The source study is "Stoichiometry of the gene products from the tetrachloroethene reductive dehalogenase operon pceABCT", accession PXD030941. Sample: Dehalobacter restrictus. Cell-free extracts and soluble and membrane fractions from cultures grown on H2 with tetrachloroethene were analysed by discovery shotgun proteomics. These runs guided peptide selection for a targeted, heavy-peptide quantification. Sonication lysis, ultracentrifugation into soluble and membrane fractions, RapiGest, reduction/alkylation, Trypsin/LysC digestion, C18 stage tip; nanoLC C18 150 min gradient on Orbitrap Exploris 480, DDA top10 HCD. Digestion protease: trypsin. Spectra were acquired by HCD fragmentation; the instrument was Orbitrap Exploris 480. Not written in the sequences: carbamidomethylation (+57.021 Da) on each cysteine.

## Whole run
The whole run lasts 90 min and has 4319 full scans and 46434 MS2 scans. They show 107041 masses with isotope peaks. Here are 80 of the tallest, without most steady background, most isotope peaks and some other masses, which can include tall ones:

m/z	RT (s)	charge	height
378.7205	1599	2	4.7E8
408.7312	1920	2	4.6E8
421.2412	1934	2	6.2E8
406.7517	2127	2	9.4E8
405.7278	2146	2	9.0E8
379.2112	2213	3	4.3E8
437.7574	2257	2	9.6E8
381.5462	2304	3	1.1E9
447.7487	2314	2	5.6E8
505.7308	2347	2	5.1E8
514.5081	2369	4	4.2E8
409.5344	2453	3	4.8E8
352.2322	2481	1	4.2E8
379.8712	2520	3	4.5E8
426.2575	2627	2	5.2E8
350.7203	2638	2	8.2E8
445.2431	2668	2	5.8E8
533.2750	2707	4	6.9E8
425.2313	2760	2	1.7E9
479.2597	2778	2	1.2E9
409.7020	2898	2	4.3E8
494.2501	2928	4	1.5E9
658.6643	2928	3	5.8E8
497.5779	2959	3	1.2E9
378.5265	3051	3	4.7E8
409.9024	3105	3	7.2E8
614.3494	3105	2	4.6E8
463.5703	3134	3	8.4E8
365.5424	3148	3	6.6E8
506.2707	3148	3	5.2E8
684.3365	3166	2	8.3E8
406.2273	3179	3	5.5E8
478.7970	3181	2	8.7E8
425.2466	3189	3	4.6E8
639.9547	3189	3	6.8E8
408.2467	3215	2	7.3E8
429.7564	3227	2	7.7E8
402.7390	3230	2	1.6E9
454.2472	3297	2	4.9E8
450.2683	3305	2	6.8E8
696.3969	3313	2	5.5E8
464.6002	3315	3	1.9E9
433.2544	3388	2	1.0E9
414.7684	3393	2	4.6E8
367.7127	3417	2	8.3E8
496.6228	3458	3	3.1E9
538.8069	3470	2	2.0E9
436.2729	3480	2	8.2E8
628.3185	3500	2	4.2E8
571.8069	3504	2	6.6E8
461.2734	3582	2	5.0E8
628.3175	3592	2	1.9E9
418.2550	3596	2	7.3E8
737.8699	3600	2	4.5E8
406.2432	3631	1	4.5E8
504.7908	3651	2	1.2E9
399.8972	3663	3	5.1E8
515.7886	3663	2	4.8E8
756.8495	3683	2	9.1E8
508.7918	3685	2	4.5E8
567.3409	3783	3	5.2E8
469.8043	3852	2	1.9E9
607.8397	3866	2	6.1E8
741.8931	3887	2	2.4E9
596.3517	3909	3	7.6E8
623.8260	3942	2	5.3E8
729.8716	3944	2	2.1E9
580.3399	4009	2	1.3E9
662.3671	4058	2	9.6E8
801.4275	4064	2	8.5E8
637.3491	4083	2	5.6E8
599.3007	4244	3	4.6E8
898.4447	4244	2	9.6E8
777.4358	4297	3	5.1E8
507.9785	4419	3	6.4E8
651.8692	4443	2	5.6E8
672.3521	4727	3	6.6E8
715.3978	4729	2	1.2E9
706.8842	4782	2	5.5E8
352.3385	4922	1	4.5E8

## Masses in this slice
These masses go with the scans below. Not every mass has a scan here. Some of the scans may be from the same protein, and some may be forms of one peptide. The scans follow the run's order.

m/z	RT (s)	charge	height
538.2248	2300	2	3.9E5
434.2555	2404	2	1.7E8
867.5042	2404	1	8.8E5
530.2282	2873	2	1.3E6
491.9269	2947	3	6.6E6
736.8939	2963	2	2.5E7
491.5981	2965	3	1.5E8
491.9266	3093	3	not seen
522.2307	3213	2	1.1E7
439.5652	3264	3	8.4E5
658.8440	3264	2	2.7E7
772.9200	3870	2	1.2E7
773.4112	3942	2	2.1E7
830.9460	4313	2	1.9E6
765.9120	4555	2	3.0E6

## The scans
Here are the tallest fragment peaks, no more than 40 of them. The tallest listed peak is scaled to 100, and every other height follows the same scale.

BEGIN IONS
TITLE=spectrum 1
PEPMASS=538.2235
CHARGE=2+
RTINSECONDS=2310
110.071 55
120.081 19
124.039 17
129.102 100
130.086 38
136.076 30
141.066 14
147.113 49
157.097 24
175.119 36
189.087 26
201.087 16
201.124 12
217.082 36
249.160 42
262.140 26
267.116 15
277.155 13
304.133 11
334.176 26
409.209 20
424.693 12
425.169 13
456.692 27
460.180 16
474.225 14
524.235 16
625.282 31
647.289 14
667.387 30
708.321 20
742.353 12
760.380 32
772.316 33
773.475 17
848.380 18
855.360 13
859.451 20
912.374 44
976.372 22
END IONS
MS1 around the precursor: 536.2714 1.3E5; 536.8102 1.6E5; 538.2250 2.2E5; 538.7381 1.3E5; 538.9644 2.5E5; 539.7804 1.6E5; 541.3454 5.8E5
Potential peptides: {"VGM[+15.9949]M[+15.9949]TDFDK": "99%"}
Peak identities: a2 at 129.10, y1 at 147.11, y8-CH4SO at 912.37, y1-NH3 at 130.09, y6 at 772.32, y5 at 625.28, y2 at 262.14, b2 at 157.10, y8 at 976.37, y6-CH4SO at 708.32, y3 at 409.21, immonium F at 120.08, y7^2 at 460.18, y4 at 524.24, y7-CH4SO at 855.36, b3 at 304.13

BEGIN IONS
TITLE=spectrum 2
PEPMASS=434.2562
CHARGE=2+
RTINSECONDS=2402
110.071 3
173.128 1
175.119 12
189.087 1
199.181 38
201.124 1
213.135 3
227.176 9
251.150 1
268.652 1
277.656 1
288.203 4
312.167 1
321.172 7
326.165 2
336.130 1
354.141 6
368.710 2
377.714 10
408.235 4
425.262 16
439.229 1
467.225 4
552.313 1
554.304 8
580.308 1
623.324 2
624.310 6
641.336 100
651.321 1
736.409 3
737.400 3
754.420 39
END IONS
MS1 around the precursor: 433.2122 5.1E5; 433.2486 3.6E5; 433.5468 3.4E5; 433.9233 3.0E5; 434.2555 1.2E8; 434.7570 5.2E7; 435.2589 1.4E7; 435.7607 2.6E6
Potential peptides: {"ILSEHLR": "99%"}
Peak identities: y5 at 641.34, y6 at 754.42, a2 at 199.18, y3 at 425.26, y1 at 175.12, y6^2 at 377.71, b2 at 227.18, y4 at 554.30, y5^2 at 321.17, y5-NH3 at 624.31, internal SEH at 354.14, y3-NH3 at 408.24, internal LSEH at 467.23, y2 at 288.20, y6-H2O at 736.41, y6-NH3 at 737.40, immonium H at 110.07, y5-H2O at 623.32, y6-H2O^2 at 368.71, internal HL at 251.15, internal SEH-H2O at 336.13, y4-H2O^2 at 268.65, internal LS-CO at 173.13, y4^2 at 277.66, b5 at 580.31, a5 at 552.31, internal LS at 201.12, y5-H2O^2 at 312.17

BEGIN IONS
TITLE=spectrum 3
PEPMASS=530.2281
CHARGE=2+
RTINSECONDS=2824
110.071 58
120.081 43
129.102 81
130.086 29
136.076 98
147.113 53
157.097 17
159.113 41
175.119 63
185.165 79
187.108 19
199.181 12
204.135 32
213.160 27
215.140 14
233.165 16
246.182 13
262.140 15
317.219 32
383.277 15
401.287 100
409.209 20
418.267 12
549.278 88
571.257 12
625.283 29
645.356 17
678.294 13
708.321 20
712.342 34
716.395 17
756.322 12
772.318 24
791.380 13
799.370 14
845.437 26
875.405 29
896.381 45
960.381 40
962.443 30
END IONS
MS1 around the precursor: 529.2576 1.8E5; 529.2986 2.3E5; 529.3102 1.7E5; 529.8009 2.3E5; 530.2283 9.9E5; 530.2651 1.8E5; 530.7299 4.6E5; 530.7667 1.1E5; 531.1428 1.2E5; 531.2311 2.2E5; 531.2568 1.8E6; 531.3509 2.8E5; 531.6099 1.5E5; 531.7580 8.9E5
Relative to scan 1, this peptide measures about 15.99 Da lighter. Shared peaks include scan 1's b2, y1, y2, y3, y5 and y6. Moved by the same mass: that scan's y8 to 960.38.
Potential peptides: {"VGMM[+15.9949]TDFDK": "65%", "VGM[+15.9949]MTDFDK": "30%"}
The peaks do not settle the modification site.
Peak identities (top candidate): a2 at 129.10, y1 at 147.11, y8-CH4SO at 896.38, immonium F at 120.08, y8 at 960.38, y5 at 625.28, y1-NH3 at 130.09, y6 at 772.32, y6-CH4SO at 708.32, y3 at 409.21, b2 at 157.10, y2 at 262.14

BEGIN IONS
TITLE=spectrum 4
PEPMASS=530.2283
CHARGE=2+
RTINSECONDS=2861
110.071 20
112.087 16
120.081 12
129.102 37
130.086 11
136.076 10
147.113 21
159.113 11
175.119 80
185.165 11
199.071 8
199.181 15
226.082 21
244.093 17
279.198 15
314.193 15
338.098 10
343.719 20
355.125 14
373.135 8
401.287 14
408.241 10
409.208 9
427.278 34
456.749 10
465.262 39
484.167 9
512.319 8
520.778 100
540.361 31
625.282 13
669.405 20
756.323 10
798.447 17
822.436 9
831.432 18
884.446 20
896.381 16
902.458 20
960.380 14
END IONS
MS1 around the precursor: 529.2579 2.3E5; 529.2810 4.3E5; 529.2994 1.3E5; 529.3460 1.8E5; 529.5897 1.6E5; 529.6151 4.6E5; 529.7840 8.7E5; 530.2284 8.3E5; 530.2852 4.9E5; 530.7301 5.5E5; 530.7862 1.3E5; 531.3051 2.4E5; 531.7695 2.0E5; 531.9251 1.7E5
Against scan 1, the neutral mass is about 15.99 Da lighter. The peaks in common include scan 1's y1, y3 and y5. Moved by the same mass: scan 1's y6 to 756.32, y8 to 960.38.
Potential peptides: {"VGM[+15.9949]MTDFDK": "95%"}
Peak identities: a2 at 129.10, y1 at 147.11, y8-CH4SO at 896.38, y8 at 960.38, y5 at 625.28, immonium F at 120.08, y1-NH3 at 130.09, y6 at 756.32, y3 at 409.21

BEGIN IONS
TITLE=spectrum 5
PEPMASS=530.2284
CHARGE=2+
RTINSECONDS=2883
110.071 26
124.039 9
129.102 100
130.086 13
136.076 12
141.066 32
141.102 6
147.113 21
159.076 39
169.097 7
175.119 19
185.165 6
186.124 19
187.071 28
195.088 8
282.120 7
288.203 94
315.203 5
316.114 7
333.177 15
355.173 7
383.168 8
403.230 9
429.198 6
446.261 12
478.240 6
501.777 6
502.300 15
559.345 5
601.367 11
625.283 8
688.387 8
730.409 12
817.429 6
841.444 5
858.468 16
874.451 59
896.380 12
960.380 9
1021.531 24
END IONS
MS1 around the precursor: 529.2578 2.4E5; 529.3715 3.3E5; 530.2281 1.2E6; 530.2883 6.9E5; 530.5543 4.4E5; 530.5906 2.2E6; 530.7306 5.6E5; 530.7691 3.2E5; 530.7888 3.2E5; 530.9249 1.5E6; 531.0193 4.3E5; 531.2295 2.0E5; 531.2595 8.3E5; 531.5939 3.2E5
The same precursor as scan 4 and at about the same time. A modification may sit on another residue here, which would move the fragments between the two sites. Shared peaks include scan 4's y1, y5 and y8.
Potential peptides: {"VGMM[+15.9949]TDFDK": "55%", "VGM[+15.9949]MTDFDK": "35%"}
The peaks do not settle the modification site.
Peak identities (top candidate): a2 at 129.10, y1 at 147.11, y1-NH3 at 130.09, y8-CH4SO at 896.38, y8 at 960.38, y5 at 625.28
Probable second peptide in the scan: GETSGHYQEVVDIR, 3+, precursor 530.59. Ions: y1 at 175.12, b2 at 187.07, y2 at 288.20, y3 at 403.23, y4 at 502.30, y5 at 601.37, y6 at 730.41, y7 at 858.47, y8 at 1021.53

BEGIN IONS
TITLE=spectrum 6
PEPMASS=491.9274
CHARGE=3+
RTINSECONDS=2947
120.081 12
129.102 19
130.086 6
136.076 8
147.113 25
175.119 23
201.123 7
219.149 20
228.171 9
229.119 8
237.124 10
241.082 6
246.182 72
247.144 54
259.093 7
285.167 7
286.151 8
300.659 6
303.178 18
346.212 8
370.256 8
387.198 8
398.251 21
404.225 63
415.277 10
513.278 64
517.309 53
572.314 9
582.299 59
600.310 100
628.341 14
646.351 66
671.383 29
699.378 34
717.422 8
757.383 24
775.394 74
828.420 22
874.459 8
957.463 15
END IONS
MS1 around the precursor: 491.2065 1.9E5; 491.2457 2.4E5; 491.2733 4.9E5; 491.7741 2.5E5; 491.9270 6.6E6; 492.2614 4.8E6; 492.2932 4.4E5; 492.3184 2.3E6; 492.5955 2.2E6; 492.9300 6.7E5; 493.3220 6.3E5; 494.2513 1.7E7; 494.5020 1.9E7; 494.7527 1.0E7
Potential peptides: {"RAGIN[+0.9840]SVEELTQR": "99%"}
Peak identities: b6 at 600.31, y6 at 775.39, y5 at 646.35, b5 at 513.28, y3 at 404.23, b6-H2O at 582.30, y4 at 517.31, b7 at 699.38, a7 at 671.38, y6-H2O at 757.38, y1 at 175.12, b8 at 828.42, b4 at 398.25, y2 at 303.18, b9 at 957.46, y5-H2O at 628.34, a6 at 572.31, y3-NH3 at 387.20, internal IN[+0.9840] at 229.12, y7 at 874.46, a4 at 370.26, y2-NH3 at 286.15, b3 at 285.17, internal IN[+0.9840]-CO at 201.12, internal EE at 259.09, internal EE-H2O at 241.08, b6^2 at 300.66

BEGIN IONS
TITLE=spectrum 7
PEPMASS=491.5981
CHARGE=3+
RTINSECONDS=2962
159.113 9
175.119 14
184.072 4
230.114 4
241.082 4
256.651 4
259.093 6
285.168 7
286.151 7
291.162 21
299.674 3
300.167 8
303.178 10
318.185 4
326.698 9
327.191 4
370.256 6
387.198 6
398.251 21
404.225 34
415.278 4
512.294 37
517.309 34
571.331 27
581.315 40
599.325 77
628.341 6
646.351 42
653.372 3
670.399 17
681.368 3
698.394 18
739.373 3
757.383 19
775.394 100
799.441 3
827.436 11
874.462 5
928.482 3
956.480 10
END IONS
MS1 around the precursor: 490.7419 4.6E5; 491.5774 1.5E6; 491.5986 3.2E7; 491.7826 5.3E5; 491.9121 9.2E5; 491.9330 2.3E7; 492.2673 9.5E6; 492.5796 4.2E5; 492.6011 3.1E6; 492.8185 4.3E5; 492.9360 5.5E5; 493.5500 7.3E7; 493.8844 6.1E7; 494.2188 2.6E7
Relative to scan 6, the neutral mass is about 0.99 Da lighter. Shared peaks include that scan's b4, y1, y2, y3, y4, y5, y6 and y7. Shifted by that mass, divided by the ion's charge: that scan's b5 to 512.29, b6 to 599.33, b6^2 to 300.17, b7 to 698.39, b8 to 827.44.
Potential peptides: {"RAGINSVEELTQR": "99%"}
Peak identities: y6 at 775.39, b6 at 599.33, y5 at 646.35, b6-H2O at 581.32, b5 at 512.29, y4 at 517.31, y3 at 404.23, a6 at 571.33, b6-H2O^2 at 291.16, b4 at 398.25, y6-H2O at 757.38, b7 at 698.39, a7 at 670.40, y1 at 175.12, b8 at 827.44, y2 at 303.18, b9 at 956.48, b6^2 at 300.17, y2-NH3 at 286.15, b3 at 285.17, y5-H2O at 628.34, a4 at 370.26, internal EE at 259.09, y3-NH3 at 387.20, y7 at 874.46, internal EE-H2O at 241.08, b5^2 at 256.65, internal TQ at 230.11, a9 at 928.48, a8 at 799.44, b7-NH3 at 681.37

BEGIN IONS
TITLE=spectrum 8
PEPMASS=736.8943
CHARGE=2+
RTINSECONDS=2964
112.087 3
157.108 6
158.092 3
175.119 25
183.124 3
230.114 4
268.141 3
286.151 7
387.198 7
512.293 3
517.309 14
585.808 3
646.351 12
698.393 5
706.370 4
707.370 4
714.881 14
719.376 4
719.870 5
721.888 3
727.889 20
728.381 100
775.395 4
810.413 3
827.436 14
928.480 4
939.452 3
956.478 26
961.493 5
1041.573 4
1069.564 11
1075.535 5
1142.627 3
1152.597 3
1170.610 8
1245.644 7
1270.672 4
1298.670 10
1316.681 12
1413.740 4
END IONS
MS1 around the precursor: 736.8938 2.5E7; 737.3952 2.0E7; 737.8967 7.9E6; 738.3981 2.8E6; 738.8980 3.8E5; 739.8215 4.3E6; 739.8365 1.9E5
The same neutral mass as scan 7, at another charge and at about the same time. Shared peaks include scan 7's b5, b7, b8, b9, y1, y4, y5 and y6.
Potential peptides: {"RAGINSVEELTQR": "99%"}
Peak identities: prec-NH3^2 at 728.38, b9 at 956.48, y1 at 175.12, prec-H2O^2 at 727.89, b8 at 827.44, y4 at 517.31, y5 at 646.35, y12 at 1316.68, b10 at 1069.56, b12 at 1298.67, b11 at 1170.61, y11 at 1245.64, y2-NH3 at 286.15, y3-NH3 at 387.20, y1-H2O at 157.11, y9 at 1075.54, b7 at 698.39, y8 at 961.49, a9 at 928.48, a12 at 1270.67, a10 at 1041.57, y6 at 775.40, internal TQ at 230.11, immonium R-NH3 at 112.09, b5 at 512.29, b9-NH3 at 939.45, b8-NH3 at 810.41, y1-NH3 at 158.09, b11-H2O at 1152.60, b3-NH3 at 268.14, b11^2 at 585.81

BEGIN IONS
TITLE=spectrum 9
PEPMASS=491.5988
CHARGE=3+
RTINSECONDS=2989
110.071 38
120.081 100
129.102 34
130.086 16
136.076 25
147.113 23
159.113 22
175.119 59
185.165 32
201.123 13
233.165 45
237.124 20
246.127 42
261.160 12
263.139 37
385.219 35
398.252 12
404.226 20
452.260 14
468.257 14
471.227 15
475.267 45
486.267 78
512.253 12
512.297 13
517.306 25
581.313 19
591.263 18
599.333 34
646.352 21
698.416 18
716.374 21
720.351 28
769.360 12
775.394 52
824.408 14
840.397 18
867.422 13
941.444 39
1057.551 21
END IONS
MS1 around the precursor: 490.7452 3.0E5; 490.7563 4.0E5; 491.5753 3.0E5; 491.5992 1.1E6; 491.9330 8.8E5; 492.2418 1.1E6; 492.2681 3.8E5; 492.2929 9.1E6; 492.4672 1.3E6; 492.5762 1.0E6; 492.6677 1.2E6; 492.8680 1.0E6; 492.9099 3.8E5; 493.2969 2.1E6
The same neutral mass as scan 8, in a different charge state and at about the same time. Recurring here: that scan's b5, y1, y4, y5 and y6.
Potential peptides: {"RAGINSVEELTQR": "99%"}
Peak identities: y1 at 175.12, y6 at 775.39, b6 at 599.33, y4 at 517.31, y5 at 646.35, y3 at 404.23, b6-H2O at 581.31, b5 at 512.30, b4 at 398.25
Probable second peptide in the scan: RIDTIVISTQHHPEVSQEQIK, 5+, precursor 492.47. Ions: y1 at 147.11, b3 at 385.22, b4 at 486.27, b6 at 698.42, y9 at 1057.55

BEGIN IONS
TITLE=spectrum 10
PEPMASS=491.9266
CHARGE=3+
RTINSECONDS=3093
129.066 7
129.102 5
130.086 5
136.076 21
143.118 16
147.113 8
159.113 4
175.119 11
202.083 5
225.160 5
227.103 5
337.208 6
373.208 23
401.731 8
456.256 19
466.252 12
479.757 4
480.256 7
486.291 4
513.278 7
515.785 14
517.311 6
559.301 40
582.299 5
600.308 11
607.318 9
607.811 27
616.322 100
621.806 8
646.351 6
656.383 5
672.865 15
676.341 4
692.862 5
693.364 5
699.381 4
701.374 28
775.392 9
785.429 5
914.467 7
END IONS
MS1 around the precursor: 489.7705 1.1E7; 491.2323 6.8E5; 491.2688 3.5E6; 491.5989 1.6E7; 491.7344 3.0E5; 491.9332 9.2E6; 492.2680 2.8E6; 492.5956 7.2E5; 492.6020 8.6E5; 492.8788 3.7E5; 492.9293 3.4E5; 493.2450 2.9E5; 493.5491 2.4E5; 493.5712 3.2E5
Potential peptides: not identified

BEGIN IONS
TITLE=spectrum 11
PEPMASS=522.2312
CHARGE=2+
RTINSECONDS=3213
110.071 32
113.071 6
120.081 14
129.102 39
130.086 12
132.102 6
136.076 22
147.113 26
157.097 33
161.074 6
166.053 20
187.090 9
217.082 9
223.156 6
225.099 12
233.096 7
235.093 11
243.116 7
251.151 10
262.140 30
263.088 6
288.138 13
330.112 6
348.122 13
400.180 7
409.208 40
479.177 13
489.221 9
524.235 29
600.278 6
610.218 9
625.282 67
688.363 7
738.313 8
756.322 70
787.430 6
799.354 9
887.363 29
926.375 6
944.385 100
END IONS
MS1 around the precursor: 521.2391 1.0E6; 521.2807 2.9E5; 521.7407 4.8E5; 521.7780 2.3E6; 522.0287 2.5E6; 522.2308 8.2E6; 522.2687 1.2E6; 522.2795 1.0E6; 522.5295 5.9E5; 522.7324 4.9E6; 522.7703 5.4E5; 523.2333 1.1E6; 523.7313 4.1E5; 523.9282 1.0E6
Relative to scan 4, this peptide measures about 15.99 Da lighter. Shared peaks include that scan's y1, y3, y5 and y6. Moved by the same mass: that scan's y8 to 944.39.
Potential peptides: {"VGMMTDFDK": "99%"}
Peak identities: y8 at 944.39, y6 at 756.32, y5 at 625.28, y3 at 409.21, a2 at 129.10, b2 at 157.10, y2 at 262.14, y7 at 887.36, y4 at 524.24, y1 at 147.11, immonium F at 120.08, internal TDFD at 479.18, b3 at 288.14, internal MTD at 348.12, y1-NH3 at 130.09, internal MM-CO at 235.09, internal TD at 217.08, y6-H2O at 738.31, internal MT at 233.10, internal MM at 263.09, y8-H2O at 926.38, internal MTD-H2O at 330.11

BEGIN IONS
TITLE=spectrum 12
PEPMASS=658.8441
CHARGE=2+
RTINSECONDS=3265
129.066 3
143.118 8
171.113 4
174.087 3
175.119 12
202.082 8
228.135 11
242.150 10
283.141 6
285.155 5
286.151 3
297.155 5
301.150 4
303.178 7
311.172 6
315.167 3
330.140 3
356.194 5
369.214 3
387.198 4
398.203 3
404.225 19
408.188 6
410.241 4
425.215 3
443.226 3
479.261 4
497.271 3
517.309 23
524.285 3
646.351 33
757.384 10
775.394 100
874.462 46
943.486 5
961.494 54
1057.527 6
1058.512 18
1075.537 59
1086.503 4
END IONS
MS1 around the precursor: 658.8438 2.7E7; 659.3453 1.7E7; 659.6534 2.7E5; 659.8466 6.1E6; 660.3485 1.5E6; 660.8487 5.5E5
Compared with scan 7, this peptide measures about 156.10 Da lighter. Shared peaks include scan 7's y1, y2, y3, y4, y5, y6 and y7. Shifted by that mass: scan 7's b3 to 129.07 (b2 here), b4 to 242.15 (b3 here), b5 to 356.19 (b4 here), b6 to 443.23 (b5 here).
Potential peptides: {"AGINSVEELTQR": "99%"}
Peak identities: y6 at 775.39, y9 at 1075.54, y8 at 961.49, y7 at 874.46, y5 at 646.35, y4 at 517.31, y3 at 404.23, y9-NH3 at 1058.51, y1 at 175.12, internal IN at 228.14, b3 at 242.15, y6-H2O at 757.38, internal NS at 202.08, internal GI-CO at 143.12, y2 at 303.18, y9-H2O at 1057.53, internal NSV-H2O at 283.14, internal GIN at 285.16, y8-H2O at 943.49, internal INS-H2O at 297.16, b4 at 356.19, internal GI at 171.11, y3-NH3 at 387.20, internal NSV at 301.15, internal INS at 315.17, b5 at 443.23, internal NS-CO at 174.09, b2 at 129.07, b5-H2O at 425.22, y2-NH3 at 286.15, b6-H2O at 524.29

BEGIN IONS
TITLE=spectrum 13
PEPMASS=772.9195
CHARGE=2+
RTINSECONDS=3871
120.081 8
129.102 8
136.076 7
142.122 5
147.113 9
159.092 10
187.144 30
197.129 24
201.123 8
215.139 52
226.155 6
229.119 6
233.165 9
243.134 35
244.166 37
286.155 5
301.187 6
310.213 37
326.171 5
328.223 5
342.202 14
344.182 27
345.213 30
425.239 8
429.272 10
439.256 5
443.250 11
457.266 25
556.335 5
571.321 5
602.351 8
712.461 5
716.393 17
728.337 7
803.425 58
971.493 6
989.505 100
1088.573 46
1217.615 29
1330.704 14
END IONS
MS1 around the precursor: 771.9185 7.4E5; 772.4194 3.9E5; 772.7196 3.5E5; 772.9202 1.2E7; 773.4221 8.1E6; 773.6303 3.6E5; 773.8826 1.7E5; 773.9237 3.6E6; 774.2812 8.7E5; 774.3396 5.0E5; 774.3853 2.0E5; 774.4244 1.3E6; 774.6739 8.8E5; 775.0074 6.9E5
Potential peptides: {"LTLEVWSNGSITPK": "99%"}
Peak identities: y9 at 989.51, y8 at 803.43, b2 at 215.14, y10 at 1088.57, b3-H2O at 310.21, y2 at 244.17, internal LE at 243.13, y3 at 345.21, a2 at 187.14, y11 at 1217.62, internal TLE at 344.18, b4 at 457.27, b2-H2O at 197.13, y7 at 716.39, y12 at 1330.70, internal LEV at 342.20, internal TLEV at 443.25, a4 at 429.27, immonium W at 159.09, y1 at 147.11, y1-H2O at 129.10, internal SI at 201.12, y6 at 602.35, y9-H2O at 971.49, internal EV at 229.12, y2-H2O at 226.16, b4-H2O at 439.26, internal TLE-H2O at 326.17, b3 at 328.22, b5 at 556.34, internal VW at 286.16

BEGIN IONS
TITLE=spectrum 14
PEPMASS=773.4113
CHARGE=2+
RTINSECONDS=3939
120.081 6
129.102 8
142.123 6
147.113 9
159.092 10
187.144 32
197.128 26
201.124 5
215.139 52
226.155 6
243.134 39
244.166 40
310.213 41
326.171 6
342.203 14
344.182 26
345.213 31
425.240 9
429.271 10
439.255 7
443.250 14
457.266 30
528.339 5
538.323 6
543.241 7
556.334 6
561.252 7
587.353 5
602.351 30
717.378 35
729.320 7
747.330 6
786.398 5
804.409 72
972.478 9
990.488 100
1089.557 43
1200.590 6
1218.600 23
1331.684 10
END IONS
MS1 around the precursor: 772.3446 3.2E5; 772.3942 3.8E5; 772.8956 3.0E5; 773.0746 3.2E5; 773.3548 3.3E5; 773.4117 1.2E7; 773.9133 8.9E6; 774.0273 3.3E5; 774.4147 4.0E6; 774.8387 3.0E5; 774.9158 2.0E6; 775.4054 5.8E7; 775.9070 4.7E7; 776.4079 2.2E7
Compared with scan 13, the neutral mass is about 0.98 Da heavier. Recurring here: scan 13's b2, b4, b5, y1, y2, y3 and y6. Shifted by that mass: scan 13's y7 to 717.38, y8 to 804.41, y9 to 990.49, y10 to 1089.56, y11 to 1218.60.
Potential peptides: {"LTLEVWSN[+0.9840]GSITPK": "99%"}
Peak identities: y9 at 990.49, y8 at 804.41, b2 at 215.14, y10 at 1089.56, b3-H2O at 310.21, y2 at 244.17, internal LE at 243.13, y7 at 717.38, a2 at 187.14, y3 at 345.21, y6 at 602.35, b4 at 457.27, b2-H2O at 197.13, internal TLE at 344.18, y11 at 1218.60, internal TLEV at 443.25, internal LEV at 342.20, a4 at 429.27, immonium W at 159.09, y12 at 1331.68, y9-H2O at 972.48, y1 at 147.11, y1-H2O at 129.10, b4-H2O at 439.26, y2-H2O at 226.16, b5 at 556.33, y11-H2O at 1200.59, b5-H2O at 538.32, internal TLE-H2O at 326.17, a5 at 528.34, y8-H2O at 786.40, internal SI at 201.12

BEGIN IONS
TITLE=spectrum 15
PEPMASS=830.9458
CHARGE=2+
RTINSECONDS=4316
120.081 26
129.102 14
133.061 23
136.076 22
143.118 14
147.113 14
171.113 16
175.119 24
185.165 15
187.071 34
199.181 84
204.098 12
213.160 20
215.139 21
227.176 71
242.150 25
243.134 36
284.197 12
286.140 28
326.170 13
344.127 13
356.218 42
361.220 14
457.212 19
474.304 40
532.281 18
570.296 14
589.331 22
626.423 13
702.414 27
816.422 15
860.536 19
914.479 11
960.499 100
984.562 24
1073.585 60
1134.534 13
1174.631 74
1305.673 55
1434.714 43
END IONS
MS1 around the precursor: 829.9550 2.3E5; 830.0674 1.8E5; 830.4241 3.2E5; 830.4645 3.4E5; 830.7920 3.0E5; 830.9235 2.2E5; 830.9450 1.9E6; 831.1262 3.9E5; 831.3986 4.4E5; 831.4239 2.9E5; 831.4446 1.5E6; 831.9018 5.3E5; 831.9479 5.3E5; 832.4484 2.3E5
Potential peptides: {"ILEMTIEELDLSVR": "99%"}
Peak identities: y8 at 960.50, a2 at 199.18, y10 at 1174.63, b2 at 227.18, y9 at 1073.59, y11 at 1305.67, y12 at 1434.71, b3 at 356.22, y4 at 474.30, internal LE at 243.13, y6 at 702.41, y1 at 175.12, y5 at 589.33, internal TI at 215.14, y3 at 361.22, b5-H2O at 570.30

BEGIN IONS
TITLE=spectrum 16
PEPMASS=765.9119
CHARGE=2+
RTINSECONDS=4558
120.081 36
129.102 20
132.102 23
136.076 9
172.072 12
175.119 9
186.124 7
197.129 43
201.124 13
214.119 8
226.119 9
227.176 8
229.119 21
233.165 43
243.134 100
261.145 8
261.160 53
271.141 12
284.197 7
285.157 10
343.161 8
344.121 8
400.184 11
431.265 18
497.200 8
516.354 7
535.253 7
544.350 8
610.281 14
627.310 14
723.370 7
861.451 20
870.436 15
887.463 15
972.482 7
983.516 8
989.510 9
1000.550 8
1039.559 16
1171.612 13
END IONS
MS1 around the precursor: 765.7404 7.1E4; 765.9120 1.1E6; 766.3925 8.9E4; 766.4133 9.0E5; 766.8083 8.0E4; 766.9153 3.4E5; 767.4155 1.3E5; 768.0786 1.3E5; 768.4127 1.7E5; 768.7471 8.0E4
Potential peptides: {"LFIGLNDNLGNVEI": "99%"}
Peak identities: y2-H2O at 243.13, b2 at 261.16, a2 at 233.17, immonium F at 120.08, y1 at 132.10, internal VE at 229.12, b4 at 431.27, b10-H2O at 1039.56, b8-NH3 at 870.44, b8 at 887.46, b11 at 1171.61, internal VE-CO at 201.12, internal GN at 172.07, internal GNV at 271.14, internal GLND at 400.18, internal GLN at 285.16, internal NV at 214.12, b9 at 1000.55, internal LND at 343.16, b5 at 544.35, internal NDN at 344.12, b9-NH3 at 983.52, y2 at 261.15, a5 at 516.35, internal IGL at 284.20, internal NV-CO at 186.12

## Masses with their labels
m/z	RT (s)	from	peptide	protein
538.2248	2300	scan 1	VGM[+15.9949]M[+15.9949]TDFDK	rpoA
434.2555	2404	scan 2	ILSEHLR	rpoA
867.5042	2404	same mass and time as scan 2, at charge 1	ILSEHLR	rpoA
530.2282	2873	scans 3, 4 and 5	VGM[+15.9949]MTDFDK	rpoA
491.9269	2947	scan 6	RAGIN[+0.9840]SVEELTQR	rpoA
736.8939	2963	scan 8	RAGINSVEELTQR	rpoA
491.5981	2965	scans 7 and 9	RAGINSVEELTQR	rpoA
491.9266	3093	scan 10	unlabelled	-
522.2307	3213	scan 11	VGMMTDFDK	rpoA
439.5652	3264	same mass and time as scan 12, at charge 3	AGINSVEELTQR	rpoA
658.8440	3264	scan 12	AGINSVEELTQR	rpoA
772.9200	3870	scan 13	LTLEVWSNGSITPK	rpoA
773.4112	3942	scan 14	LTLEVWSN[+0.9840]GSITPK	rpoA
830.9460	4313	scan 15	ILEMTIEELDLSVR	rpoA
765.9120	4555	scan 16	LFIGLNDNLGNVEI	rpoA

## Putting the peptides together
- Scans 1, 2, 3, 4, 5, 6, 7, 8, 9, 11, 12, 13, 14, 15 and 16: 7 peptides of DNA-directed RNA polymerase subunit alpha (rpoA, A0A857DEH5). These scans cover residues 185-207, 216-236, 248-261 and 268-280 of its 315 residues.